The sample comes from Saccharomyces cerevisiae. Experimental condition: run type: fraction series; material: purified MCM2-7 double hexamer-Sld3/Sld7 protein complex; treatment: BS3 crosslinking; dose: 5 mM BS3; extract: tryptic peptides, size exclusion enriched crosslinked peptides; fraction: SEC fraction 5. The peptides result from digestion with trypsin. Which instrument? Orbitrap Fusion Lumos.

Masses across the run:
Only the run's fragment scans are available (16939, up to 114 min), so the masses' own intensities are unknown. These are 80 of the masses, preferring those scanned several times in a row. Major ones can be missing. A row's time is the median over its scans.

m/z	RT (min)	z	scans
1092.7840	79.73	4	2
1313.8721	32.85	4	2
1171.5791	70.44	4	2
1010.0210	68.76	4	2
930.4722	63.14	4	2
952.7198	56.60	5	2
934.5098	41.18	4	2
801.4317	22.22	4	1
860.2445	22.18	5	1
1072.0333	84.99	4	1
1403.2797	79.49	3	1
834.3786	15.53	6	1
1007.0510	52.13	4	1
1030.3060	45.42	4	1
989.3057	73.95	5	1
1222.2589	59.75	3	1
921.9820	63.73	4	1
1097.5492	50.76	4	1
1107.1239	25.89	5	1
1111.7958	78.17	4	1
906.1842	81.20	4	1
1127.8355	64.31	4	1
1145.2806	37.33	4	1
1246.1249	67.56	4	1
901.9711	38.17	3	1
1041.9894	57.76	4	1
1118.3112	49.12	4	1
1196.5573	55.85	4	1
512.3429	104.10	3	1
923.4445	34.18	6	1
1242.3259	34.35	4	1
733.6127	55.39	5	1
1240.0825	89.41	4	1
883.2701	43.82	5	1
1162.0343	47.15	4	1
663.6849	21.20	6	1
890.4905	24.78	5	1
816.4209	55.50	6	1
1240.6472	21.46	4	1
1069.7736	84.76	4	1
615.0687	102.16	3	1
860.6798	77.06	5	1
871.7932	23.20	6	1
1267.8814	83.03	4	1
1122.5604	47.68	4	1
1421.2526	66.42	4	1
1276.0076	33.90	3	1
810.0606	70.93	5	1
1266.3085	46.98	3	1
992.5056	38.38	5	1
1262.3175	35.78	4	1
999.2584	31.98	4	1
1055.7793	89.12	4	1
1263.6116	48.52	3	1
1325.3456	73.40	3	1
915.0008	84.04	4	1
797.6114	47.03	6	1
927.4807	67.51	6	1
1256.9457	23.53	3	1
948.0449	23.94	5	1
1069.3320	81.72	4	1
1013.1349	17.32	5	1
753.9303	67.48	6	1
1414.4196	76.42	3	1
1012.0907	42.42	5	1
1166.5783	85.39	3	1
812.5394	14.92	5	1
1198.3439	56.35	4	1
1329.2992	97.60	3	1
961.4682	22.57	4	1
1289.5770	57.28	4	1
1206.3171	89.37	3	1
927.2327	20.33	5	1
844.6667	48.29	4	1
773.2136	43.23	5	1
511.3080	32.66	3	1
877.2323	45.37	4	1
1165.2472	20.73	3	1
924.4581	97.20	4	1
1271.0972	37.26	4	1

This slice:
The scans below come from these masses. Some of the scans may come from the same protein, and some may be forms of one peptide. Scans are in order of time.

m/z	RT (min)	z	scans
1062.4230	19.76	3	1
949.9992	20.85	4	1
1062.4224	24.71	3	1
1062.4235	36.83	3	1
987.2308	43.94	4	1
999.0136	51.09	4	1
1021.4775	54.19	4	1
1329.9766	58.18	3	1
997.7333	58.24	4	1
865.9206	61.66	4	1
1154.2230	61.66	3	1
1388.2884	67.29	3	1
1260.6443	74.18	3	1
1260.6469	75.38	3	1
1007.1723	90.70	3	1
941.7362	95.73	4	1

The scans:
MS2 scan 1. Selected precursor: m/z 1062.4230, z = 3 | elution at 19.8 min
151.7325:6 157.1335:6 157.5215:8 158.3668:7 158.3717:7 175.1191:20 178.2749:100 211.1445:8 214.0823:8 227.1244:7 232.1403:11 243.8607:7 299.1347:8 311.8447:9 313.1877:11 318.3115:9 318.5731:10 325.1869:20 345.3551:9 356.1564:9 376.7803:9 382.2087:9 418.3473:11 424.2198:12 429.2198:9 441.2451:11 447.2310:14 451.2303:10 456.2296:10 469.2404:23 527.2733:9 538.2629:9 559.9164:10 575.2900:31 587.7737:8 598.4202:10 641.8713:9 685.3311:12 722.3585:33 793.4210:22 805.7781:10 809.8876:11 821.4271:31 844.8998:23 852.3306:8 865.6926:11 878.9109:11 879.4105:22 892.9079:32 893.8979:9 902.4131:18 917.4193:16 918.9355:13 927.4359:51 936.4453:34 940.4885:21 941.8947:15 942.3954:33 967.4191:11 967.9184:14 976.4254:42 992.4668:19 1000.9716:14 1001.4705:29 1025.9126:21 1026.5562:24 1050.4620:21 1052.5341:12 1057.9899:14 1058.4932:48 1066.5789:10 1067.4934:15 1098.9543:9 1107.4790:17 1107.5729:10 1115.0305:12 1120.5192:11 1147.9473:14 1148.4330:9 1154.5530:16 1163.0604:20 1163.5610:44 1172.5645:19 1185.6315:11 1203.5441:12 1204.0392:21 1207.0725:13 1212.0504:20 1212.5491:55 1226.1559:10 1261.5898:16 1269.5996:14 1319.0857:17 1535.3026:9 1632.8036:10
Ions assigned:
m/z 175.1191: y1
m/z 232.1403: y2
m/z 313.1877: b4
m/z 382.2087: b5-H2O
m/z 429.2198: y4-H2O
m/z 447.2310: y4
m/z 469.2404: b6-H3PO4
m/z 575.2900: y5
m/z 722.3585: y6
m/z 793.4210: b9-H3PO4
m/z 809.8876: y14-H3PO4²⁺
m/z 821.4271: y7
m/z 936.4453: y8
m/z 940.4885: b10-H3PO4
m/z 1098.9543: y18-H3PO4²⁺
Sequences that fit: {"AAIGSS[Phospho]PLNFPS[Phospho]S[Phospho]S[Phospho]QRQNSDVFQSQGR": "very weak, 35%", "AAIGSS[Phospho]PLNFPS[Phospho]S[Phospho]SQRQNS[Phospho]DVFQSQGR": "very weak, 25%", "AAIGS[Phospho]SPLNFPS[Phospho]S[Phospho]S[Phospho]QRQNSDVFQSQGR": "very weak, 15%", "AAIGS[Phospho]SPLNFPS[Phospho]S[Phospho]SQRQNS[Phospho]DVFQSQGR": "very weak, 10%", "something unlisted": "very weak, 15%"}
Localization is not certain.
From: DNA replication licensing factor MCM4 (MCM4, P30665)

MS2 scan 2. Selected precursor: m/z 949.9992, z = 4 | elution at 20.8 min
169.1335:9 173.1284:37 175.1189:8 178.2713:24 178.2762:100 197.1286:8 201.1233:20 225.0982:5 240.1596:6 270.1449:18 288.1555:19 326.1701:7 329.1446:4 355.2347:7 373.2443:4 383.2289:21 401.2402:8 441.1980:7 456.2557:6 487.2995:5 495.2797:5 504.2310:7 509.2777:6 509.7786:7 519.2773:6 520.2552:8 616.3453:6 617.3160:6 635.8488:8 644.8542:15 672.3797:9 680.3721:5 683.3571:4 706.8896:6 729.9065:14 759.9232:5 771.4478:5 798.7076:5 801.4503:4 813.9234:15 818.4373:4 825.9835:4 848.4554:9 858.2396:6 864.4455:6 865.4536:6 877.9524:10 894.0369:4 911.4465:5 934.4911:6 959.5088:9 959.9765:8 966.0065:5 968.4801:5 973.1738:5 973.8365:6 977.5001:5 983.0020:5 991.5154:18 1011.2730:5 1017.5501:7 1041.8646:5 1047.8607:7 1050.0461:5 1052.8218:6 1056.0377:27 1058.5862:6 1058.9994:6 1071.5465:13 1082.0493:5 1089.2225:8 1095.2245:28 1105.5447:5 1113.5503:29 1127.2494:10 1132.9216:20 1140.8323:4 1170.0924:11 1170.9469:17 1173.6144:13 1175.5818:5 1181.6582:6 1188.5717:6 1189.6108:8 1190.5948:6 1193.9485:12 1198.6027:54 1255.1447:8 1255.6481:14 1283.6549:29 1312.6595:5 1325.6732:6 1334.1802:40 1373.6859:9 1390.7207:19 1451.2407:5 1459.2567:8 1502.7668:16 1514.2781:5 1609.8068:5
Ions assigned:
m/z 173.1284: a2
m/z 175.1189: y1
m/z 201.1233: b2
m/z 225.0982: int. HS
m/z 270.1449: b3-H2O
m/z 288.1555: b3
m/z 373.2443: a4
m/z 383.2289: b4-H2O
m/z 401.2402: b4
m/z 487.2995: y4
m/z 509.2777: b10²⁺
m/z 509.7786: b10²⁺+i
m/z 616.3453: b12²⁺
m/z 635.8488: b13-H2O²⁺
m/z 644.8542: b13²⁺
m/z 672.3797: y6
m/z 729.9065: b15²⁺
m/z 771.4478: y7
m/z 813.9234: y15²⁺
m/z 877.9524: y16²⁺
m/z 934.4911: y17²⁺
m/z 959.5088: y9
m/z 973.1738: y27³⁺
m/z 983.0020: y18-NH3²⁺
m/z 991.5154: y18²⁺
m/z 1017.5501: b10
m/z 1047.8607: y29³⁺
m/z 1056.0377: y19²⁺
m/z 1071.5465: y30³⁺
m/z 1095.2245: y31³⁺
m/z 1113.5503: y20²⁺
m/z 1132.9216: y32³⁺
m/z 1170.0924: y21²⁺
m/z 1175.5818: y11
m/z 1198.6027: y22²⁺
m/z 1255.1447: y23²⁺
m/z 1255.6481: y23²⁺+i
m/z 1283.6549: y24²⁺
m/z 1325.6732: y25-NH3²⁺
m/z 1334.1802: y25²⁺
m/z 1373.6859: y13
m/z 1390.7207: y26²⁺
m/z 1459.2567: y27²⁺
m/z 1502.7668: y28²⁺
m/z 1609.8068: y15-NH3
Sequences that fit: {"SLSLIAAHSHITGLGLDENLQPRPTSEGMVGQLQAR": "very strong, 99%"}
From: RuvB-like protein 2 (RVB2, Q12464)

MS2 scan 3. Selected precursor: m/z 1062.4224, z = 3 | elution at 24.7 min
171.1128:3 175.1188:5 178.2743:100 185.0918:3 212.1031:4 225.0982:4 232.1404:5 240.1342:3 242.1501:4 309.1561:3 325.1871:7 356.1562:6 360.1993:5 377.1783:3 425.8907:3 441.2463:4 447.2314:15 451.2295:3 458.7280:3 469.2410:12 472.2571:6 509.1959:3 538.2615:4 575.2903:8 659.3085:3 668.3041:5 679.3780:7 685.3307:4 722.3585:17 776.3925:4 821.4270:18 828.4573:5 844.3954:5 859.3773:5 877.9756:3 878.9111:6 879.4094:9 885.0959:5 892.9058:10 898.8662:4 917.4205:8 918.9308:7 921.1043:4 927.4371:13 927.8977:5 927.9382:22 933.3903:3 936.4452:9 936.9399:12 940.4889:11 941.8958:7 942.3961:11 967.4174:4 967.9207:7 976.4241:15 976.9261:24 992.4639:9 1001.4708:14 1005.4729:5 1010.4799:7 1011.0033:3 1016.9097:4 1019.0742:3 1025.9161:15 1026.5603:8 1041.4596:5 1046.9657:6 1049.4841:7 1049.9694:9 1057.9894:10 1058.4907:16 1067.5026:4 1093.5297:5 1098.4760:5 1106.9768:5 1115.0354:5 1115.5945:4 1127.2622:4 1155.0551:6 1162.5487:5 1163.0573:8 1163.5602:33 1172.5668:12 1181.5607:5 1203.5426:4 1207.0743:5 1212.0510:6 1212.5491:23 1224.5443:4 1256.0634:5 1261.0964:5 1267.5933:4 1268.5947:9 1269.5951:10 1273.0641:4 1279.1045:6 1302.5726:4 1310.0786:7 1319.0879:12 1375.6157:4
Ions assigned:
m/z 175.1188: y1
m/z 232.1404: y2
m/z 360.1993: y3
m/z 447.2314: y4
m/z 469.2410: b6-H3PO4
m/z 575.2903: y5
m/z 679.3780: b8-H3PO4
m/z 722.3585: y6
m/z 821.4270: y7
m/z 898.8662: y14²⁺
m/z 936.4452: y8
m/z 940.4889: b10-H3PO4
m/z 1005.4729: y9-H3PO4
Sequences that fit: {"AAIGSS[Phospho]PLNFPS[Phospho]SS[Phospho]QRQNS[Phospho]DVFQSQGR": "very weak, 30%", "AAIGSS[Phospho]PLNFPSS[Phospho]S[Phospho]QRQNS[Phospho]DVFQSQGR": "very weak, 20%", "AAIGS[Phospho]SPLNFPS[Phospho]SS[Phospho]QRQNS[Phospho]DVFQSQGR": "very weak, 10%", "AAIGSS[Phospho]PLNFPS[Phospho]S[Phospho]SQRQNS[Phospho]DVFQSQGR": "very weak, 10%", "something unlisted": "very weak, 30%"}
Localization is not certain.
From: DNA replication licensing factor MCM4 (MCM4, P30665), if the peptide is right

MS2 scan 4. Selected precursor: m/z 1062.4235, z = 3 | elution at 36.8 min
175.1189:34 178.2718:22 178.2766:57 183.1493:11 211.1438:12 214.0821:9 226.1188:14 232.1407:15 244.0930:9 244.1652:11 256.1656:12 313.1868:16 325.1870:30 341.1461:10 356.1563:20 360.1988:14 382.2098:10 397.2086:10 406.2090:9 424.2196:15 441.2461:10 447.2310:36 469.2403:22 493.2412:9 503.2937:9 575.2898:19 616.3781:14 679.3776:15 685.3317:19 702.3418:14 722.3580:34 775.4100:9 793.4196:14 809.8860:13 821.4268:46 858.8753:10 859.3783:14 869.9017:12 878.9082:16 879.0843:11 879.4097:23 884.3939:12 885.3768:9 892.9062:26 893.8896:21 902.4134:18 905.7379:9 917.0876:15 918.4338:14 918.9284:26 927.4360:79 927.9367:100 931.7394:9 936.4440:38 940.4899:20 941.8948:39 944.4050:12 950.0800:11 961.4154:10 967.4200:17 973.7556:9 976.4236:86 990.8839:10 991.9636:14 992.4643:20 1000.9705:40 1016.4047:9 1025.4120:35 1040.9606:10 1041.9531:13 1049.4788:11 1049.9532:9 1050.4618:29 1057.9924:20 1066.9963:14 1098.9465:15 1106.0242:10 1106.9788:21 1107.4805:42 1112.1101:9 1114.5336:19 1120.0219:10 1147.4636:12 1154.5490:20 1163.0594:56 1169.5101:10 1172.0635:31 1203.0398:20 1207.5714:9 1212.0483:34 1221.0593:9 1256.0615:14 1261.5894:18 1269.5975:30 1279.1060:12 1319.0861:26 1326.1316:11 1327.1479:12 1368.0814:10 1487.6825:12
Ions assigned:
m/z 175.1189: y1
m/z 232.1407: y2
m/z 256.1656: b3
m/z 313.1868: b4
m/z 325.1870: int. PLN
m/z 360.1988: y3
m/z 382.2098: b5-H2O
m/z 447.2310: y4
m/z 469.2403: b6-H3PO4
m/z 575.2898: y5
m/z 679.3776: b8-H3PO4
m/z 702.3418: y12-H3PO4²⁺
m/z 722.3580: y6
m/z 793.4196: b9-H3PO4
m/z 809.8860: y14-H3PO4²⁺
m/z 821.4268: y7
m/z 858.8753: y14²⁺
m/z 859.3783: y14²⁺+i
m/z 940.4899: b10-H3PO4
m/z 1025.4120: y17-H3PO4²⁺
m/z 1098.9465: y18-H3PO4²⁺
Sequences that fit: {"AAIGSS[Phospho]PLNFPS[Phospho]S[Phospho]SQRQNS[Phospho]DVFQSQGR": "weak, 60%", "AAIGSS[Phospho]PLNFPS[Phospho]S[Phospho]S[Phospho]QRQNSDVFQSQGR": "very weak, 15%", "AAIGS[Phospho]SPLNFPS[Phospho]S[Phospho]SQRQNS[Phospho]DVFQSQGR": "very weak, 15%"}
Localization is not certain.
From: DNA replication licensing factor MCM4 (MCM4, P30665)

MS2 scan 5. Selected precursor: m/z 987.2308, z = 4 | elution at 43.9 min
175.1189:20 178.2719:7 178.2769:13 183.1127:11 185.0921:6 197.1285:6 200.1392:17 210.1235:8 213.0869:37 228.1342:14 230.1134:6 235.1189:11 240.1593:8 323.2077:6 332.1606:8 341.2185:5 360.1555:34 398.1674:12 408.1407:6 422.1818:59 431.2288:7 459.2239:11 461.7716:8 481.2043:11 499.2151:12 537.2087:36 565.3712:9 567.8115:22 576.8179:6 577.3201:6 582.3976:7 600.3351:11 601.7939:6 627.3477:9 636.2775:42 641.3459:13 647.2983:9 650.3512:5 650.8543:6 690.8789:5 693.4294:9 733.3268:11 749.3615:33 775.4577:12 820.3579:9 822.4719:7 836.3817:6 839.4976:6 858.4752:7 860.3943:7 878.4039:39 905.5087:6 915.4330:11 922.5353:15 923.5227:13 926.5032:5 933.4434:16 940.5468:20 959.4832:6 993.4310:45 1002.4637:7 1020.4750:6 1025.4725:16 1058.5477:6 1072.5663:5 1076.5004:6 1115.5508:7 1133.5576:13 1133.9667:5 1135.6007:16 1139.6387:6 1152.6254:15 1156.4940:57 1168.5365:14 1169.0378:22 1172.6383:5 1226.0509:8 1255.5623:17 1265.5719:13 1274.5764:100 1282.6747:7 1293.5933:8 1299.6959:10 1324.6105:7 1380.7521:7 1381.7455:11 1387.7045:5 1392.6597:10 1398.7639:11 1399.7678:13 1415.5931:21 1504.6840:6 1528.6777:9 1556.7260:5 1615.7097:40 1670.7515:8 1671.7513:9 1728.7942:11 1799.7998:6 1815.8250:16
Ions assigned:
m/z 175.1189: y1
m/z 185.0921: int. PD-CO
m/z 197.1285: int. VP
m/z 200.1392: a2
m/z 210.1235: b2-H2O
m/z 213.0869: int. PD
m/z 228.1342: b2
m/z 230.1134: int. QT
m/z 235.1189: int. PH
m/z 323.2077: b3-H2O
m/z 341.2185: b3
m/z 360.1555: int. PDF
m/z 398.1674: int. PDGQ
m/z 408.1407: int. YDE
m/z 422.1818: y3
m/z 459.2239: int. PDFV
m/z 461.7716: b8-H2O²⁺
m/z 499.2151: int. PDGQT
m/z 537.2087: y4
m/z 565.3712: b5-NH3
m/z 567.8115: b10-H2O²⁺
m/z 576.8179: b10²⁺
m/z 577.3201: b10²⁺+i
m/z 582.3976: b5
m/z 636.2775: y5
m/z 641.3459: b11-H2O²⁺
m/z 650.3512: b11²⁺
m/z 650.8543: b11²⁺+i
m/z 690.8789: b12-H2O²⁺
m/z 693.4294: b6-NH3
m/z 749.3615: y6
m/z 822.4719: b7-NH3
m/z 839.4976: b7
m/z 860.3943: y7-H2O
m/z 878.4039: y7
m/z 922.5353: b8-H2O
m/z 923.5227: b8-NH3
m/z 940.5468: b8
m/z 993.4310: y8
m/z 1025.4725: y17²⁺
m/z 1135.6007: b10-NH3
m/z 1152.6254: b10
m/z 1156.4940: y9
m/z 1168.5365: y20²⁺
m/z 1169.0378: y20²⁺+i
m/z 1226.0509: y21²⁺
m/z 1255.5623: y10
m/z 1265.5719: y22-H2O²⁺
m/z 1274.5764: y22²⁺
m/z 1282.6747: b11-NH3
m/z 1299.6959: b11
m/z 1380.7521: b12-H2O
m/z 1381.7455: b12-NH3
m/z 1398.7639: b12
m/z 1399.7678: b12+i
m/z 1415.5931: y11
m/z 1528.6777: y12
m/z 1615.7097: y13
m/z 1728.7942: y14
m/z 1815.8250: y15
Sequences that fit: {"QVIKLQETPDFVPDGQTPHSISLC[Carbamidomethyl]VYDELVDSC[Carbamidomethyl]R": "very strong, 99%"}
From: DNA replication licensing factor MCM4 (MCM4, P30665)

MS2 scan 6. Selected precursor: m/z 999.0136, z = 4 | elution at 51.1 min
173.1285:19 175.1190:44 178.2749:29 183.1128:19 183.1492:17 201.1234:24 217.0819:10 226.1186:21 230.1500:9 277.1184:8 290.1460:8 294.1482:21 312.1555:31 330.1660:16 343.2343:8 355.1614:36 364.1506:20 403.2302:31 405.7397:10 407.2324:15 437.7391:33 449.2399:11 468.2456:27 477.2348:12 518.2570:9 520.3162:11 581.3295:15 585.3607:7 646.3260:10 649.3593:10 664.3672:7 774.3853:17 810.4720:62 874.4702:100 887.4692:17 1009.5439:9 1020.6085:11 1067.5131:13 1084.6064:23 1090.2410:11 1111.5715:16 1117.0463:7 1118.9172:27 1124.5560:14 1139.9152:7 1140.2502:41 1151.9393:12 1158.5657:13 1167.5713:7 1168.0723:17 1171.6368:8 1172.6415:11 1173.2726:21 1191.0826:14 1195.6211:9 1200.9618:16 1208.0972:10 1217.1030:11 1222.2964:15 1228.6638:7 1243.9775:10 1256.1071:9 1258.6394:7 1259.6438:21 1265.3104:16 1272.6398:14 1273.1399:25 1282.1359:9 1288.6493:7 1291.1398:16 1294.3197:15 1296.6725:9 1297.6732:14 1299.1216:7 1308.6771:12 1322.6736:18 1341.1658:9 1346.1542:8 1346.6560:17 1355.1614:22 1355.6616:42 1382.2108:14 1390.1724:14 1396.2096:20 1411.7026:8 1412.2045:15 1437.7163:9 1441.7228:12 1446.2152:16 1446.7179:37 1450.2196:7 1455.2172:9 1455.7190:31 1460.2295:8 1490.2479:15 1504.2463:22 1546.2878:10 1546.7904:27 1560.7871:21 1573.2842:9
Ions assigned:
m/z 173.1285: a2
m/z 175.1190: y1
m/z 183.1128: b2-H2O
m/z 201.1234: b2
m/z 585.3607: b6
m/z 1460.2295: b28²⁺
Sequences that fit: {"SLSLIAAHSHITGLGLDENLQPRPTSEGM[Oxidation]VGQLQARR with an aluminium ion in place of three protons (+23.958 Da) (unlocalised)": "very weak, 35%", "something unlisted": "moderate, 65%"}
From: RuvB-like protein 2 (RVB2, Q12464), if the peptide is right

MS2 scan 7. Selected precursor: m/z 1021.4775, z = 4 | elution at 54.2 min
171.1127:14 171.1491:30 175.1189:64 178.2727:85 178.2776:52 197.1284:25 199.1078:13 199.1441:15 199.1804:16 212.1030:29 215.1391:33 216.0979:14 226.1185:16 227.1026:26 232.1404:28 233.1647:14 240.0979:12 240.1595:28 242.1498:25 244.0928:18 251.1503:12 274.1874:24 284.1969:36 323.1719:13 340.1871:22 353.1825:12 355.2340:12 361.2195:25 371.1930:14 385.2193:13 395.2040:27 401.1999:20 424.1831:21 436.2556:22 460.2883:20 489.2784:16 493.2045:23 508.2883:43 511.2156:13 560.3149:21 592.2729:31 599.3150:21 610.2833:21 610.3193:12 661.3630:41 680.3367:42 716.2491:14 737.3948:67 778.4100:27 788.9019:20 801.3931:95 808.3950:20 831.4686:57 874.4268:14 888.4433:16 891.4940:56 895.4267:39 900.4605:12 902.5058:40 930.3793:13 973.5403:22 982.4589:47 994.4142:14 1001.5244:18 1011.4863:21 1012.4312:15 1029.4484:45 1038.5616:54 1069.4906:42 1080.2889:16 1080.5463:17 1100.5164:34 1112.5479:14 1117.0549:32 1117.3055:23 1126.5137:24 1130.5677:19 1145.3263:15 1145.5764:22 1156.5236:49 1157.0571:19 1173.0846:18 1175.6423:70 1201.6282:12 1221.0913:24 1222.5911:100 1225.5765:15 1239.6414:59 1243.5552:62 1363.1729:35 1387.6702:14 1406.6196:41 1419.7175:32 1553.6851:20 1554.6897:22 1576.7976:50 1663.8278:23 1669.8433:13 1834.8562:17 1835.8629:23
Ions assigned:
m/z 175.1189: y1
m/z 232.1404: y2
m/z 323.1719: int. PPQ
m/z 371.1930: int. SSPV
m/z 395.2040: y3
m/z 424.1831: int. PNPD
m/z 436.2556: int. PPQL
m/z 508.2883: y4
m/z 511.2156: int. PNPDS
m/z 610.2833: int. PNPDSV
m/z 610.3193: int. PPQLSS
m/z 680.3367: y6
m/z 716.2491: b7-H2O
m/z 808.3950: y7
m/z 895.4267: y8
m/z 930.3793: b9
m/z 982.4589: y9
m/z 1012.4312: b10-NH3
m/z 1029.4484: b10
m/z 1069.4906: y10
m/z 1156.5236: y11
m/z 1222.5911: y23²⁺
m/z 1243.5552: y12
m/z 1406.6196: y13
m/z 1553.6851: y14
m/z 1554.6897: y14+i
m/z 1834.8562: y17
m/z 1835.8629: y17+i
Sequences that fit: {"EDNNSSSPVVPNPDSVPPQLSSPALFYSSSSSQGDIYGR via the M+1 peak": "strong, 85%", "something unlisted": "very weak, 15%"}
From: DNA replication licensing factor MCM4 (MCM4, P30665)

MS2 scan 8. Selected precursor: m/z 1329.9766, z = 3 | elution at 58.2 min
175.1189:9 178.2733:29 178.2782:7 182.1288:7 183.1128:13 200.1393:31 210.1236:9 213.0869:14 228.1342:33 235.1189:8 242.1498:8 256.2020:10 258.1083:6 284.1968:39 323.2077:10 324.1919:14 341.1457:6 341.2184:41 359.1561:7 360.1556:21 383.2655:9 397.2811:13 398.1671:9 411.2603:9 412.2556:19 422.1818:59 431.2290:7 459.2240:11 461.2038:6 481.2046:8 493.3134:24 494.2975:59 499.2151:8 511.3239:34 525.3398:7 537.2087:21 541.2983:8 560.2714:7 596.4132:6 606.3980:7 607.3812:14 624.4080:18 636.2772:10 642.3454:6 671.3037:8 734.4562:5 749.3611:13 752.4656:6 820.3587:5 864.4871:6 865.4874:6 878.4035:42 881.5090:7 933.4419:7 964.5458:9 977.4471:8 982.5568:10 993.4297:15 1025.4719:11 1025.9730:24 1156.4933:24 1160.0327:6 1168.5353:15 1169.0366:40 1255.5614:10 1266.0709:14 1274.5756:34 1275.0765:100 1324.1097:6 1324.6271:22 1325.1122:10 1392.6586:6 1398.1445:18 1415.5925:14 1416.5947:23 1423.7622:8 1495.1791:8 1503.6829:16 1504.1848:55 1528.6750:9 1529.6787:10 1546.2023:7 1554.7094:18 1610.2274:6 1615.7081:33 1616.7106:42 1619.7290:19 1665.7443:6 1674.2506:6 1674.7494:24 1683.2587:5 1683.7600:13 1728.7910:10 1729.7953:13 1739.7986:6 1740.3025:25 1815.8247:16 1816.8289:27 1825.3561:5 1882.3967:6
Relative to scan 5, the neutral mass is about 42.01 Da heavier. The peaks in common include scan 5's y11, y12, y13, y14, y15, y17²⁺, y20²⁺ and y22²⁺. Moved by the same mass: scan 5's b5 to 624.4080, b7 to 881.5090, b8 to 982.5568.
Ions assigned:
m/z 175.1189: y1
m/z 200.1393: a2
m/z 210.1236: b2-H2O
m/z 213.0869: int. PD
m/z 228.1342: b2
m/z 235.1189: int. PH
m/z 242.1498: int. LQ
m/z 256.2020: int. IK[Acetyl]-CO
m/z 258.1083: int. QE
m/z 284.1968: int. IK[Acetyl]
m/z 323.2077: b3-H2O
m/z 324.1919: b3-NH3
m/z 341.1457: int. QET-H2O
m/z 341.2184: b3
m/z 359.1561: int. QET
m/z 360.1556: int. PDF
m/z 383.2655: int. VIK[Acetyl]
m/z 397.2811: int. IK[Acetyl]L
m/z 398.1671: int. PDGQ
m/z 412.2556: int. K[Acetyl]LQ
m/z 422.1818: y3
m/z 459.2240: int. PDFV
m/z 461.2038: int. TPDF
m/z 493.3134: b4-H2O
m/z 494.2975: b4-NH3
m/z 499.2151: int. PDGQT
m/z 511.3239: b4
m/z 525.3398: int. IK[Acetyl]LQ
m/z 537.2087: y4
m/z 541.2983: int. K[Acetyl]LQE
m/z 596.4132: a5
m/z 606.3980: b5-H2O
m/z 607.3812: b5-NH3
m/z 624.4080: b5
m/z 636.2772: y5
m/z 671.3037: int. PDFVPD
m/z 734.4562: b6-H2O
m/z 749.3611: y6
m/z 752.4656: b6
m/z 864.4871: b7-NH3
m/z 865.4874: b7-NH3+i
m/z 878.4035: y7
m/z 881.5090: b7
m/z 964.5458: b8-H2O
m/z 982.5568: b8
m/z 993.4297: y8
m/z 1025.4719: y17²⁺
m/z 1025.9730: y17²⁺+i
m/z 1156.4933: y9
m/z 1160.0327: y20-NH3²⁺
m/z 1168.5353: y20²⁺
m/z 1169.0366: y20²⁺+i
m/z 1255.5614: y10
m/z 1266.0709: y22-NH3²⁺
m/z 1274.5756: y22²⁺
m/z 1275.0765: y22²⁺+i
m/z 1324.1097: y23²⁺
m/z 1415.5925: y11
m/z 1416.5947: y11+i
m/z 1495.1791: y26-NH3²⁺
m/z 1503.6829: y26²⁺
m/z 1504.1848: y26²⁺+i
m/z 1528.6750: y12
m/z 1529.6787: y12+i
m/z 1610.2274: y28-NH3²⁺
m/z 1615.7081: y13
m/z 1616.7106: y13+i
m/z 1674.2506: y29-NH3²⁺
m/z 1674.7494: y29-NH3²⁺+i
m/z 1728.7910: y14
m/z 1729.7953: y14+i
m/z 1815.8247: y15
m/z 1816.8289: y15+i
Sequences that fit: {"QVIK[Acetyl]LQETPDFVPDGQTPHSISLC[Carbamidomethyl]VYDELVDSC[Carbamidomethyl]R": "strong, 90%"}
From: DNA replication licensing factor MCM4 (MCM4, P30665)

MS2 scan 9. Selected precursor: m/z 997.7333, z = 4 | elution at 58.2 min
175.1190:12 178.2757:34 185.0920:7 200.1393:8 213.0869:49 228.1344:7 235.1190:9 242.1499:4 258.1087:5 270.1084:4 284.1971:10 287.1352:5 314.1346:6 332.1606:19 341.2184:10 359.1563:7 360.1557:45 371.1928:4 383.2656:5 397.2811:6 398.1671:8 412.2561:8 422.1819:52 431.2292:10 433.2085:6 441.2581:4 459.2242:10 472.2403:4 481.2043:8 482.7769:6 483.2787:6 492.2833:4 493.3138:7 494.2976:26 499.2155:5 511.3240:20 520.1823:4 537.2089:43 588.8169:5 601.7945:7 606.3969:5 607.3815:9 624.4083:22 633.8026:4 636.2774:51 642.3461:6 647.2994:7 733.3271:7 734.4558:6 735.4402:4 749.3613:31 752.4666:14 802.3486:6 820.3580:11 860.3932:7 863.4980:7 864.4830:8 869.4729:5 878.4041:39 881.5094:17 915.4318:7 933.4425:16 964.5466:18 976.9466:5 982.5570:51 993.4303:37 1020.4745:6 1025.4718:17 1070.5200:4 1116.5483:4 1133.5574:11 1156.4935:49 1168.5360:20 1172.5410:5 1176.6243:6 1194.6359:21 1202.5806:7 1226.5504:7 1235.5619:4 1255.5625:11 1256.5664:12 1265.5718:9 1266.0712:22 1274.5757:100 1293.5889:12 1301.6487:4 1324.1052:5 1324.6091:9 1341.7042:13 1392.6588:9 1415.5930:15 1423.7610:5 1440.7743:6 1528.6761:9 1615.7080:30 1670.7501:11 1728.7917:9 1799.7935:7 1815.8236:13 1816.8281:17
Same neutral mass as scan 8, at another charge and at about the same time. Recurring here: that scan's y12, y13, y14, y15, y17²⁺, y20²⁺, y22²⁺ and y23²⁺.
Ions assigned:
m/z 175.1190: y1
m/z 185.0920: int. PD-CO
m/z 200.1393: a2
m/z 213.0869: int. PD
m/z 228.1344: b2
m/z 235.1190: int. PH
m/z 242.1499: int. LQ
m/z 258.1087: int. QE
m/z 270.1084: int. PDG
m/z 284.1971: int. IK[Acetyl]
m/z 287.1352: int. GQT
m/z 314.1346: int. TPD
m/z 341.2184: b3
m/z 359.1563: int. QET
m/z 360.1557: int. PDF
m/z 371.1928: int. LQE
m/z 383.2656: int. VIK[Acetyl]
m/z 397.2811: int. IK[Acetyl]L
m/z 398.1671: int. PDGQ
m/z 412.2561: int. K[Acetyl]LQ
m/z 422.1819: y3
m/z 441.2581: b7²⁺
m/z 459.2242: int. PDFV
m/z 472.2403: int. LQET
m/z 482.7769: b8-H2O²⁺
m/z 483.2787: b8-H2O²⁺+i
m/z 493.3138: b4-H2O
m/z 494.2976: b4-NH3
m/z 499.2155: int. PDGQT
m/z 511.3240: b4
m/z 520.1823: y4-NH3
m/z 537.2089: y4
m/z 588.8169: b10-H2O²⁺
m/z 606.3969: b5-H2O
m/z 607.3815: b5-NH3
m/z 624.4083: b5
m/z 636.2774: y5
m/z 734.4558: b6-H2O
m/z 735.4402: b6-NH3
m/z 749.3613: y6
m/z 752.4666: b6
m/z 860.3932: y7-H2O
m/z 863.4980: b7-H2O
m/z 864.4830: b7-NH3
m/z 878.4041: y7
m/z 881.5094: b7
m/z 964.5466: b8-H2O
m/z 976.9466: y16²⁺
m/z 982.5570: b8
m/z 993.4303: y8
m/z 1025.4718: y17²⁺
m/z 1156.4935: y9
m/z 1168.5360: y20²⁺
m/z 1176.6243: b10-H2O
m/z 1194.6359: b10
m/z 1255.5625: y10
m/z 1256.5664: y10+i
m/z 1265.5718: y22-H2O²⁺
m/z 1266.0712: y22-NH3²⁺
m/z 1274.5757: y22²⁺
m/z 1324.1052: y23²⁺
m/z 1324.6091: y23²⁺+i
m/z 1341.7042: b11
m/z 1415.5930: y11
m/z 1440.7743: b12
m/z 1528.6761: y12
m/z 1615.7080: y13
m/z 1728.7917: y14
m/z 1815.8236: y15
m/z 1816.8281: y15+i
Sequences that fit: {"QVIK[Acetyl]LQETPDFVPDGQTPHSISLC[Carbamidomethyl]VYDELVDSC[Carbamidomethyl]R": "strong, 90%"}
From: DNA replication licensing factor MCM4 (MCM4, P30665)

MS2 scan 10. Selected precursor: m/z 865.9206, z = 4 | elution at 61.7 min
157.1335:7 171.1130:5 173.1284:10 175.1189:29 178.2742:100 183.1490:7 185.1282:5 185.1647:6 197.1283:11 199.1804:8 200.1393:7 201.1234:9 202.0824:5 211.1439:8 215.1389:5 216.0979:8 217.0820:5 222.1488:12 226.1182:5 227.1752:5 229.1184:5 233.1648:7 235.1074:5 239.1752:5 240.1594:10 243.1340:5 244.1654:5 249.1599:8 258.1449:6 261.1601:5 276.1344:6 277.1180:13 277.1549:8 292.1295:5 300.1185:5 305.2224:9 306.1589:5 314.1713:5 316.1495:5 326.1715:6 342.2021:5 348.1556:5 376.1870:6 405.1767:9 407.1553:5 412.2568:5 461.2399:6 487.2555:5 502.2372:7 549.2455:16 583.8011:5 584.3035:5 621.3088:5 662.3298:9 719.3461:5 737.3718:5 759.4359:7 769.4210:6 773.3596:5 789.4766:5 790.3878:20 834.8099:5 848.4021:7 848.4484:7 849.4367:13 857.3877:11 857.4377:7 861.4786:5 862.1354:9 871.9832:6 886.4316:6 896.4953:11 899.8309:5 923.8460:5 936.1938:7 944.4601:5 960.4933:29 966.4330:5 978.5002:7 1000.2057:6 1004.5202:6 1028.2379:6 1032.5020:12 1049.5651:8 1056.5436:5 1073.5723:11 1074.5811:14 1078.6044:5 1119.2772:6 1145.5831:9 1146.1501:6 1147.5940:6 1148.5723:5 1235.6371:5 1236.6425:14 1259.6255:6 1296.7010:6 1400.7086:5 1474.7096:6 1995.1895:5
Ions assigned:
m/z 175.1189: y1
m/z 199.1804: a2
m/z 227.1752: b2
m/z 306.1589: y2
m/z 342.2021: b3
m/z 412.2568: int. IK[Acetyl]Q
m/z 549.2455: y4
m/z 621.3088: b10-H2O²⁺
m/z 662.3298: y5
m/z 773.3596: y6-NH3
m/z 790.3878: y6
m/z 960.4933: y7
m/z 966.4330: b16-NH3²⁺
m/z 1032.5020: b8
m/z 1056.5436: y8-NH3
m/z 1073.5723: y8
m/z 1074.5811: y8+i
m/z 1145.5831: b9
m/z 1236.6425: y9
m/z 1259.6255: b10
m/z 1474.7096: b12
Sequences that fit: {"ILDEREEFINNTTDEELYYIK[Acetyl]QLNEMR": "strong, 90%"}
From: DNA replication licensing factor MCM4 (MCM4, P30665)

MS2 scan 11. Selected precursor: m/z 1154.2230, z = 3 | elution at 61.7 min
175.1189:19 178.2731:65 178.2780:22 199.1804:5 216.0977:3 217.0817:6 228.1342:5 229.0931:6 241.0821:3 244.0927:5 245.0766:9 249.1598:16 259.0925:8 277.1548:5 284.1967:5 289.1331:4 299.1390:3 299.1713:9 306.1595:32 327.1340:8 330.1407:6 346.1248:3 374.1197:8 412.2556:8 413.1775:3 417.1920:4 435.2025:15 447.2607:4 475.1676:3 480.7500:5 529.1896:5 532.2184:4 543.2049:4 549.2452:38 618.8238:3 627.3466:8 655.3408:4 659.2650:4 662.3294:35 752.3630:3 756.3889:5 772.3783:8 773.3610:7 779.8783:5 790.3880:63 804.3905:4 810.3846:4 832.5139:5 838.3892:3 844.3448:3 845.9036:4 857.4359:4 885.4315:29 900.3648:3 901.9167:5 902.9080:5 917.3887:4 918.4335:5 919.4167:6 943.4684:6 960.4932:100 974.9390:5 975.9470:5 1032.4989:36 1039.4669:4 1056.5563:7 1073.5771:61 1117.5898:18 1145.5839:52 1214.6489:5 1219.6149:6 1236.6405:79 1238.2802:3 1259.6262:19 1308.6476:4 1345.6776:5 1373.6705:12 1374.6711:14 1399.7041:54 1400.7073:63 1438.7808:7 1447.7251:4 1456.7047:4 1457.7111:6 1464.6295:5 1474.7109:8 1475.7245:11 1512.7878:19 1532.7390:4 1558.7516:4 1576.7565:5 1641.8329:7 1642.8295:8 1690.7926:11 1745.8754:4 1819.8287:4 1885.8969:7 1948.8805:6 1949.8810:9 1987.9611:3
Same neutral mass as scan 10, in a different charge state and at about the same time. Shared peaks include scan 10's y1, y2, y4, y5, y6, y7, y8 and y9.
Ions assigned:
m/z 175.1189: y1
m/z 199.1804: a2
m/z 216.0977: int. NT
m/z 217.0817: int. TD
m/z 228.1342: int. IN
m/z 229.0931: int. NN
m/z 241.0821: int. EE-H2O
m/z 244.0927: int. NE
m/z 245.0766: int. DE
m/z 249.1598: int. LY-CO
m/z 259.0925: int. EE
m/z 277.1548: int. LY
m/z 284.1967: int. IK[Acetyl]
m/z 289.1331: y2-NH3
m/z 299.1390: int. YY-CO
m/z 299.1713: int. K[Acetyl]Q
m/z 306.1595: y2
m/z 327.1340: int. YY
m/z 330.1407: int. NNT
m/z 346.1248: int. TDE
m/z 374.1197: int. DEE
m/z 412.2556: int. IK[Acetyl]Q
m/z 417.1920: y3-H2O
m/z 435.2025: y3
m/z 447.2607: int. YIK[Acetyl]
m/z 475.1676: int. TDEE
m/z 480.7500: y7²⁺
m/z 532.2184: y4-NH3
m/z 549.2452: y4
m/z 618.8238: y9²⁺
m/z 627.3466: b5
m/z 662.3294: y5
m/z 756.3889: b6
m/z 772.3783: y6-H2O
m/z 773.3610: y6-NH3
m/z 779.8783: b13-NH3²⁺
m/z 790.3880: y6
m/z 845.9036: b14²⁺
m/z 857.4359: a7
m/z 885.4315: b7
m/z 960.4932: y7
m/z 974.9390: b16²⁺
m/z 1032.4989: b8
m/z 1056.5563: y8-NH3
m/z 1073.5771: y8
m/z 1117.5898: a9
m/z 1145.5839: b9
m/z 1219.6149: y9-NH3
m/z 1236.6405: y9
m/z 1259.6262: b10
m/z 1345.6776: a11
m/z 1373.6705: b11
m/z 1374.6711: b11+i
m/z 1399.7041: y10
m/z 1400.7073: y10+i
m/z 1456.7047: b23²⁺
m/z 1474.7109: b12
m/z 1475.7245: b12+i
m/z 1512.7878: y11
m/z 1558.7516: b13-NH3
m/z 1641.8329: y12
m/z 1642.8295: y12+i
m/z 1690.7926: b14
m/z 1819.8287: b15
m/z 1885.8969: y14
m/z 1948.8805: b16
m/z 1949.8810: b16+i
Sequences that fit: {"ILDEREEFINNTTDEELYYIK[Acetyl]QLNEMR": "strong, 90%"}
From: DNA replication licensing factor MCM4 (MCM4, P30665)

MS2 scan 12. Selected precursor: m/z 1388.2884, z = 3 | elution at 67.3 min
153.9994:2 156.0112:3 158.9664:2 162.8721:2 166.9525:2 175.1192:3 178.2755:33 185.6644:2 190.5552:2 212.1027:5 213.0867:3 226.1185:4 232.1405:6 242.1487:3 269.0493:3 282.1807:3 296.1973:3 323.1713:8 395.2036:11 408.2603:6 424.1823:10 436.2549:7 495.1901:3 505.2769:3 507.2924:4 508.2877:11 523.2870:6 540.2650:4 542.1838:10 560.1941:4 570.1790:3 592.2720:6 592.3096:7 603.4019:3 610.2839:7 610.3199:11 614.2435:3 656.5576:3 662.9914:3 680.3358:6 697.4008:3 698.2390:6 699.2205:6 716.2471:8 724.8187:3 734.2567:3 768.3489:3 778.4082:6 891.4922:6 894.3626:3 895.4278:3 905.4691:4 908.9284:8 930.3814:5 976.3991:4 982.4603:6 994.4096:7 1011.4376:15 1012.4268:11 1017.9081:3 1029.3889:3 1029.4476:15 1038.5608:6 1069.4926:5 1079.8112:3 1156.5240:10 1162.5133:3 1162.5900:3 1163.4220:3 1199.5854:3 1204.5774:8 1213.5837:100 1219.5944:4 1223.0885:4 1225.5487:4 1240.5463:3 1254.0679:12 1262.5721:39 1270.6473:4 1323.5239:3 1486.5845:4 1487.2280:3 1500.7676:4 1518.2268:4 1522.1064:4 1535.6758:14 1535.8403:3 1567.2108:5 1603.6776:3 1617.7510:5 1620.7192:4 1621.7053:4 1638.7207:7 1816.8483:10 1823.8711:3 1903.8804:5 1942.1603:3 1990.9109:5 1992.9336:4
Ions assigned:
m/z 175.1192: y1
m/z 212.1027: int. PN
m/z 213.0867: int. PD
m/z 226.1185: int. PQ
m/z 232.1405: y2
m/z 242.1487: int. QL
m/z 282.1807: int. PAL
m/z 296.1973: int. PVV
m/z 323.1713: int. PPQ
m/z 395.2036: y3
m/z 424.1823: int. PNPD
m/z 436.2549: int. PPQL
m/z 507.2924: int. PVVPN
m/z 508.2877: y4
m/z 523.2870: int. PPQLS
m/z 542.1838: b5-H2O
m/z 560.1941: b5
m/z 592.3096: int. PALFY
m/z 610.2839: int. PNPDSV
m/z 610.3199: int. PPQLSS
m/z 680.3358: y6
m/z 716.2471: b7-H2O
m/z 734.2567: b7
m/z 768.3489: y14-H3PO4²⁺
m/z 895.4278: y8
m/z 908.9284: y17-H3PO4²⁺
m/z 930.3814: b9
m/z 982.4603: y9
m/z 1011.4376: b10-H2O
m/z 1012.4268: b10-NH3
m/z 1029.4476: b10
m/z 1069.4926: y10
m/z 1156.5240: y11
m/z 1213.5837: y23-H3PO4²⁺
m/z 1225.5487: y12-H3PO4
m/z 1240.5463: b12
m/z 1254.0679: y23-NH3²⁺
m/z 1262.5721: y23²⁺
m/z 1323.5239: y12
m/z 1486.5845: y13
m/z 1518.2268: y29-H3PO4²⁺
m/z 1535.6758: y14-H3PO4
m/z 1567.2108: y29²⁺
m/z 1620.7192: b16-H2O
m/z 1621.7053: b16-NH3
m/z 1638.7207: b16
m/z 1816.8483: y17-H3PO4
m/z 1903.8804: y18-H3PO4
m/z 1990.9109: y19-H3PO4
Sequences that fit: {"EDNNSSSPVVPNPDSVPPQLSSPALFYS[Phospho]SSSSQGDIYGR via the M+1 peak": "strong, 95%"}
From: DNA replication licensing factor MCM4 (MCM4, P30665)

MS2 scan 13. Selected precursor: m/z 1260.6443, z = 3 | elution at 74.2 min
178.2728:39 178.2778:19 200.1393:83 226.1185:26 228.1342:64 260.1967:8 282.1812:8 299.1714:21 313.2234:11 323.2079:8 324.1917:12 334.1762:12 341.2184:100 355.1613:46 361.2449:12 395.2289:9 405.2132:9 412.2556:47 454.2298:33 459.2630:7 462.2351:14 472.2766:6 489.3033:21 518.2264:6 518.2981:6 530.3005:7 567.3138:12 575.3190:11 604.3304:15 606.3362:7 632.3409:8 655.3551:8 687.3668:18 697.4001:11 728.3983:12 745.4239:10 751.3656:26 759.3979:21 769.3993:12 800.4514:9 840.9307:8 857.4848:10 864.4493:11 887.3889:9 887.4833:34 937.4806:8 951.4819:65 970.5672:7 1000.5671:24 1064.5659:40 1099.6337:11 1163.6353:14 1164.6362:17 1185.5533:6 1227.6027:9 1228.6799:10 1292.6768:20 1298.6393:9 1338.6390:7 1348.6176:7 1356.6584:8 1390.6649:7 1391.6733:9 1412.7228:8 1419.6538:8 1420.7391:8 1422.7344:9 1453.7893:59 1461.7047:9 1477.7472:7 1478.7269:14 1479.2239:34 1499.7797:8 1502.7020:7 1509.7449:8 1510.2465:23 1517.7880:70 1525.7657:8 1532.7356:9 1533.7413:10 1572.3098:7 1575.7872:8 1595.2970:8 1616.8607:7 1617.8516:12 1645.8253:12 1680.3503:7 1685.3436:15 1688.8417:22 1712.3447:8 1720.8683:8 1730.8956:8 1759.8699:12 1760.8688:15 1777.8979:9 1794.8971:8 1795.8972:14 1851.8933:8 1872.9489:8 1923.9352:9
Ions assigned:
m/z 200.1393: a2
m/z 226.1185: int. PQ
m/z 228.1342: b2
m/z 260.1967: y2
m/z 299.1714: int. K[Acetyl]Q
m/z 313.2234: a3
m/z 323.2079: b3-H2O
m/z 324.1917: b3-NH3
m/z 334.1762: int. YK[Acetyl]
m/z 341.2184: b3
m/z 355.1613: int. PQE
m/z 361.2449: y3
m/z 395.2289: b4-NH3
m/z 405.2132: int. AYK[Acetyl]
m/z 412.2556: b4
m/z 454.2298: int. PQEV
m/z 462.2351: int. YK[Acetyl]Q
m/z 472.2766: y4-NH3
m/z 489.3033: y4
m/z 518.2264: int. YPQE
m/z 518.2981: int. LAYK[Acetyl]
m/z 567.3138: int. PQEVI
m/z 575.3190: b5
m/z 604.3304: y5
m/z 687.3668: y6-CH4SO
m/z 728.3983: b6-NH3
m/z 745.4239: b6
m/z 751.3656: y6
m/z 759.3979: y13²⁺
m/z 800.4514: y7-CH4SO
m/z 840.9307: y14²⁺
m/z 864.4493: y7
m/z 887.4833: y8-CH4SO
m/z 951.4819: y8
m/z 1000.5671: y9-CH4SO
m/z 1064.5659: y9
m/z 1099.6337: y10-CH4SO
m/z 1163.6353: y10
m/z 1164.6362: y10+i
m/z 1228.6799: y11-CH4SO
m/z 1292.6768: y11
m/z 1420.7391: y12
m/z 1453.7893: y13-CH4SO
m/z 1499.7797: y13-H2O
m/z 1509.7449: y25-NH3²⁺
m/z 1510.2465: y25-NH3²⁺+i
m/z 1517.7880: y13
m/z 1616.8607: y14-CH4SO
m/z 1617.8516: y14-CH4SO+i
m/z 1730.8956: y15-CH4SO
m/z 1759.8699: b14
m/z 1760.8688: b29²⁺
m/z 1794.8971: y15
m/z 1795.8972: y15+i
m/z 1872.9489: b15
Sequences that fit: {"NLLAYK[Acetyl]QTEDLYHQLLNYPQEVISIM[Oxidation]DQTIK": "strong, 90%"}
From: DNA replication licensing factor MCM4 (MCM4, P30665)

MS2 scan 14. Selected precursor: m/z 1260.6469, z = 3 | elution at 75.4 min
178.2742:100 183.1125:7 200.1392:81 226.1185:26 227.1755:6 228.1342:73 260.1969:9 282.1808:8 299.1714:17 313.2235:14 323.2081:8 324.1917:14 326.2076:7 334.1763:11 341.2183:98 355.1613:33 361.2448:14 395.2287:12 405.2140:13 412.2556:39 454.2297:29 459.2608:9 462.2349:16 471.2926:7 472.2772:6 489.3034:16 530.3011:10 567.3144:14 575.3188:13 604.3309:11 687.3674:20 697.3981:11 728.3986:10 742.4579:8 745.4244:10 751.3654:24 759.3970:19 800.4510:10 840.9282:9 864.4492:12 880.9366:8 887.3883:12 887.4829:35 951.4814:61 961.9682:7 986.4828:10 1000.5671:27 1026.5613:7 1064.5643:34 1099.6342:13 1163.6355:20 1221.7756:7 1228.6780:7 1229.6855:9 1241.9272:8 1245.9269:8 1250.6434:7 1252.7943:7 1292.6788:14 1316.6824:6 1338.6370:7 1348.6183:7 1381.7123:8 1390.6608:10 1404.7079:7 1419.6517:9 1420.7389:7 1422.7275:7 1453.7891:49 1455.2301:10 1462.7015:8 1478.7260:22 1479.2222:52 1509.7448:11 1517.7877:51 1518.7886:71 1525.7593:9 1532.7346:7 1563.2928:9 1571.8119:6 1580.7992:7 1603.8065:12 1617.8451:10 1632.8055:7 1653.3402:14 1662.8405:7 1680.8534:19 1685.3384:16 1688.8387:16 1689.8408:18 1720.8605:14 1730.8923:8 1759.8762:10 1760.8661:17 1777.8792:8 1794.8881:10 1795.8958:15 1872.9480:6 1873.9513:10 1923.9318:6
Same precursor as scan 13. Recurring here: scan 13's y9, y10, y11, y12, y13, y13²⁺, y14²⁺ and y15.
Ions assigned:
m/z 200.1392: a2
m/z 226.1185: int. PQ
m/z 227.1755: int. LL
m/z 228.1342: b2
m/z 260.1969: y2
m/z 299.1714: int. K[Acetyl]Q
m/z 313.2235: a3
m/z 323.2081: b3-H2O
m/z 324.1917: b3-NH3
m/z 334.1763: int. YK[Acetyl]
m/z 341.2183: b3
m/z 355.1613: int. PQE
m/z 361.2448: y3
m/z 395.2287: b4-NH3
m/z 405.2140: int. AYK[Acetyl]
m/z 412.2556: b4
m/z 454.2297: int. PQEV
m/z 462.2349: int. YK[Acetyl]Q
m/z 471.2926: y4-H2O
m/z 472.2772: y4-NH3
m/z 489.3034: y4
m/z 567.3144: int. PQEVI
m/z 575.3188: b5
m/z 604.3309: y5
m/z 687.3674: y6-CH4SO
m/z 728.3986: b6-NH3
m/z 745.4244: b6
m/z 751.3654: y6
m/z 759.3970: y13²⁺
m/z 800.4510: y7-CH4SO
m/z 840.9282: y14²⁺
m/z 864.4492: y7
m/z 887.4829: y8-CH4SO
m/z 951.4814: y8
m/z 1000.5671: y9-CH4SO
m/z 1064.5643: y9
m/z 1099.6342: y10-CH4SO
m/z 1163.6355: y10
m/z 1228.6780: y11-CH4SO
m/z 1229.6855: y11-CH4SO+i
m/z 1292.6788: y11
m/z 1420.7389: y12
m/z 1453.7891: y13-CH4SO
m/z 1509.7448: y25-NH3²⁺
m/z 1517.7877: y13
m/z 1518.7886: y13+i
m/z 1662.8405: y14-H2O
m/z 1680.8534: y14
m/z 1730.8923: y15-CH4SO
m/z 1759.8762: b14
m/z 1760.8661: b29²⁺
m/z 1777.8792: y15-NH3
m/z 1794.8881: y15
m/z 1795.8958: y15+i
m/z 1872.9480: b15
m/z 1873.9513: b15+i
Sequences that fit: {"NLLAYK[Acetyl]QTEDLYHQLLNYPQEVISIM[Oxidation]DQTIK": "strong, 90%"}
From: DNA replication licensing factor MCM4 (MCM4, P30665)

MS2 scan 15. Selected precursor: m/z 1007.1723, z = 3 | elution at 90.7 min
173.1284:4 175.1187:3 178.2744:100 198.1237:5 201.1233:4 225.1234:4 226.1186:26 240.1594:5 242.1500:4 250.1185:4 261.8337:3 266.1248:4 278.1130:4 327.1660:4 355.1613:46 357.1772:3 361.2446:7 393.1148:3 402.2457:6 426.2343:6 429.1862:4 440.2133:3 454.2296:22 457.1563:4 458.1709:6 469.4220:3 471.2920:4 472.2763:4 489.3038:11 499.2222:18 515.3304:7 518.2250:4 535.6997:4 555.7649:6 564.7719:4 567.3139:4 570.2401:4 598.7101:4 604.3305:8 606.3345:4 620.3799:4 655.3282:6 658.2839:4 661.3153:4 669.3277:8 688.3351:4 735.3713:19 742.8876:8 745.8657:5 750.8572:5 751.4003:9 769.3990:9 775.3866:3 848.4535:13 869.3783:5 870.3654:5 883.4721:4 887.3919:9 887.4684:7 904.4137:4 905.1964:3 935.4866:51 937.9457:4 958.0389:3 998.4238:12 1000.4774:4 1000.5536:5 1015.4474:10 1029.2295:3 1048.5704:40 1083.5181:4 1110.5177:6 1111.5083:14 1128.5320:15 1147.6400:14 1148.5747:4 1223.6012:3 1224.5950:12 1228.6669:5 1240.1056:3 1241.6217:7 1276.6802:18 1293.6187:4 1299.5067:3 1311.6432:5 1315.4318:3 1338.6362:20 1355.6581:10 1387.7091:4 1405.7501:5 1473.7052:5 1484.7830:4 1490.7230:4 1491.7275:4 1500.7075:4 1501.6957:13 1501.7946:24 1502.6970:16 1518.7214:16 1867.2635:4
Compared with scan 13, this peptide measures about 760.42 Da lighter. Shared peaks include scan 13's y3, y4 and y5.
Ions assigned:
m/z 173.1284: int. IS-CO
m/z 198.1237: int. PQ-CO
m/z 201.1233: int. IS
m/z 226.1186: int. PQ
m/z 242.1500: int. QL
m/z 250.1185: int. NY-CO
m/z 266.1248: int. HQ
m/z 278.1130: int. NY
m/z 355.1613: int. PQE
m/z 357.1772: int. QEV
m/z 361.2446: y3
m/z 429.1862: int. YHQ
m/z 454.2296: int. PQEV
m/z 457.1563: b4-NH3
m/z 471.2920: y4-H2O
m/z 472.2763: y4-NH3
m/z 489.3038: y4
m/z 499.2222: b8-H2O²⁺
m/z 518.2250: int. YPQE
m/z 555.7649: b9-H2O²⁺
m/z 564.7719: b9²⁺
m/z 567.3139: int. PQEVI
m/z 570.2401: b5-NH3
m/z 604.3305: y5
m/z 669.3277: b11-H2O²⁺
m/z 735.3713: y6
m/z 742.8876: y13-NH3²⁺
m/z 750.8572: b12-H2O²⁺
m/z 751.4003: y13²⁺
m/z 848.4535: y7
m/z 869.3783: b7-H2O
m/z 870.3654: b7-NH3
m/z 887.3919: b7
m/z 935.4866: y8
m/z 998.4238: b8-NH3
m/z 1015.4474: b8
m/z 1048.5704: y9
m/z 1110.5177: b9-H2O
m/z 1111.5083: b9-NH3
m/z 1128.5320: b9
m/z 1147.6400: y10
m/z 1223.6012: b10-H2O
m/z 1224.5950: b10-NH3
m/z 1241.6217: b10
m/z 1276.6802: y11
m/z 1338.6362: b11-NH3
m/z 1355.6581: b11
m/z 1387.7091: y12-NH3
m/z 1490.7230: a12
m/z 1491.7275: a12+i
m/z 1500.7075: b12-H2O
m/z 1501.6957: b12-NH3
m/z 1501.7946: y13
m/z 1502.6970: b12-NH3+i
m/z 1518.7214: b12
Sequences that fit: {"QTEDLYHQLLNYPQEVISIMDQTIK": "very strong, 99%"}
From: DNA replication licensing factor MCM4 (MCM4, P30665)

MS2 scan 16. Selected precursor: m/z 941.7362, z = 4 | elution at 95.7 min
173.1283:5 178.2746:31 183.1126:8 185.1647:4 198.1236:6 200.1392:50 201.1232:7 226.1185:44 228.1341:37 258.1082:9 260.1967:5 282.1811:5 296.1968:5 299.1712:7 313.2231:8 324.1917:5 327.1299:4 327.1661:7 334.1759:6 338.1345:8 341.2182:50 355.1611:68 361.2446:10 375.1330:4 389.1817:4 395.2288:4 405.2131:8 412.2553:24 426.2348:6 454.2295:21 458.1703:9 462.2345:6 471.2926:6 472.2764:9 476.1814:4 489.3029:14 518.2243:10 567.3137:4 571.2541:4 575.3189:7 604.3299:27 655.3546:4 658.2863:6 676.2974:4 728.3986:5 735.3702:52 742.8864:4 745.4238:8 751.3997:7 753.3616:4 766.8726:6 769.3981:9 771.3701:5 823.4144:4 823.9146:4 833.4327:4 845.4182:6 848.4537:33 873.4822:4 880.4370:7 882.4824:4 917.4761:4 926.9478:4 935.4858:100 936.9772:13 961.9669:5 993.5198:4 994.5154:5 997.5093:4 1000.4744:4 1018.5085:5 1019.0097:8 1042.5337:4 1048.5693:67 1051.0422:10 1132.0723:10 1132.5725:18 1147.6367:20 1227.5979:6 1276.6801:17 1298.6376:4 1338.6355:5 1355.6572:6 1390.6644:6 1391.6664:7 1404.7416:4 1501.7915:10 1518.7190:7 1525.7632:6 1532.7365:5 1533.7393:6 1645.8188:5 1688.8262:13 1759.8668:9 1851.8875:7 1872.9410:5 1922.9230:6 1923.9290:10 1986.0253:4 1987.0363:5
Against scan 13, the neutral mass is about 16.00 Da lighter. The peaks in common include scan 13's b5, b6, b14, b15, y2, y3, y4 and y5. Shifted by that mass: scan 13's y6 to 735.3702, y7 to 848.4537, y8 to 935.4858, y9 to 1048.5693, y10 to 1147.6367.
Ions assigned:
m/z 173.1283: int. IS-CO
m/z 183.1126: int. IS-H2O
m/z 198.1236: int. PQ-CO
m/z 200.1392: a2
m/z 201.1232: int. IS
m/z 226.1185: int. PQ
m/z 228.1341: b2
m/z 258.1082: int. QE
m/z 260.1967: y2
m/z 299.1712: int. K[Acetyl]Q
m/z 313.2231: a3
m/z 324.1917: b3-NH3
m/z 334.1759: int. YK[Acetyl]
m/z 341.2182: b3
m/z 355.1611: int. PQE
m/z 361.2446: y3
m/z 375.1330: int. MDQ
m/z 389.1817: int. YPQ
m/z 395.2288: b4-NH3
m/z 405.2131: int. AYK[Acetyl]
m/z 412.2553: b4
m/z 454.2295: int. PQEV
m/z 462.2345: int. YK[Acetyl]Q
m/z 471.2926: y4-H2O
m/z 472.2764: y4-NH3
m/z 476.1814: int. MDQT
m/z 489.3029: y4
m/z 518.2243: int. YPQE
m/z 567.3137: int. PQEVI
m/z 575.3189: b5
m/z 604.3299: y5
m/z 728.3986: b6-NH3
m/z 735.3702: y6
m/z 742.8864: y13-NH3²⁺
m/z 745.4238: b6
m/z 751.3997: y13²⁺
m/z 848.4537: y7
m/z 873.4822: b7
m/z 880.4370: b14²⁺
m/z 917.4761: y8-H2O
m/z 935.4858: y8
m/z 936.9772: b15²⁺
m/z 993.5198: b16²⁺
m/z 994.5154: y17-NH3²⁺
m/z 1048.5693: y9
m/z 1132.0723: b18²⁺
m/z 1132.5725: b18²⁺+i
m/z 1147.6367: y10
m/z 1276.6801: y11
m/z 1404.7416: y12
m/z 1501.7915: y13
m/z 1759.8668: b14
m/z 1872.9410: b15
m/z 1986.0253: b16
m/z 1987.0363: b16+i
Sequences that fit: {"NLLAYK[Acetyl]QTEDLYHQLLNYPQEVISIMDQTIK": "strong, 90%"}
From: DNA replication licensing factor MCM4 (MCM4, P30665)

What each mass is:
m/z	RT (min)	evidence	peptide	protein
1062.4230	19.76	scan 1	AAIGSS[Phospho]PLNFPS[Phospho]S[Phospho]S[Phospho]QRQNSDVFQSQGR (site uncertain)	MCM4
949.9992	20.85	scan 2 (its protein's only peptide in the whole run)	SLSLIAAHSHITGLGLDENLQPRPTSEGMVGQLQAR	RVB2 (rests on one peptide)
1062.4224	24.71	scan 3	AAIGSS[Phospho]PLNFPS[Phospho]SS[Phospho]QRQNS[Phospho]DVFQSQGR (only a guess)	MCM4, if the peptide is right
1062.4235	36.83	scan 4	AAIGSS[Phospho]PLNFPS[Phospho]S[Phospho]SQRQNS[Phospho]DVFQSQGR (site uncertain)	MCM4
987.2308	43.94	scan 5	QVIKLQETPDFVPDGQTPHSISLC[Carbamidomethyl]VYDELVDSC[Carbamidomethyl]R	MCM4
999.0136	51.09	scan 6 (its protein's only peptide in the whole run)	SLSLIAAHSHITGLGLDENLQPRPTSEGM[Oxidation]VGQLQARR with an aluminium ion in place of three protons (+23.958 Da); the site is not settled (only a guess)	RVB2, if the peptide is right (rests on one peptide)
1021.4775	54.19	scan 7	EDNNSSSPVVPNPDSVPPQLSSPALFYSSSSSQGDIYGR via the M+1 peak	MCM4
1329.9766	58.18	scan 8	QVIK[Acetyl]LQETPDFVPDGQTPHSISLC[Carbamidomethyl]VYDELVDSC[Carbamidomethyl]R	MCM4
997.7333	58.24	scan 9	QVIK[Acetyl]LQETPDFVPDGQTPHSISLC[Carbamidomethyl]VYDELVDSC[Carbamidomethyl]R	MCM4
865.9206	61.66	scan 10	ILDEREEFINNTTDEELYYIK[Acetyl]QLNEMR	MCM4
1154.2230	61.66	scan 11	ILDEREEFINNTTDEELYYIK[Acetyl]QLNEMR	MCM4
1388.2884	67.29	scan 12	EDNNSSSPVVPNPDSVPPQLSSPALFYS[Phospho]SSSSQGDIYGR via the M+1 peak	MCM4
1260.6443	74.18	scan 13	NLLAYK[Acetyl]QTEDLYHQLLNYPQEVISIM[Oxidation]DQTIK	MCM4
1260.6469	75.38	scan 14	NLLAYK[Acetyl]QTEDLYHQLLNYPQEVISIM[Oxidation]DQTIK	MCM4
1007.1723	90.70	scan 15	QTEDLYHQLLNYPQEVISIMDQTIK	MCM4
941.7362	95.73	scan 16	NLLAYK[Acetyl]QTEDLYHQLLNYPQEVISIMDQTIK	MCM4

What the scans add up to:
- Scans 1, 4, 5, 7, 8, 9, 10, 11, 12, 13, 14, 15 and 16: 6 peptides of DNA replication licensing factor MCM4 (MCM4, P30665). These scans cover residues 11-49, 64-90, 208-234, 247-277 and 395-428 of its 933 residues. Scan 3 may belong here too.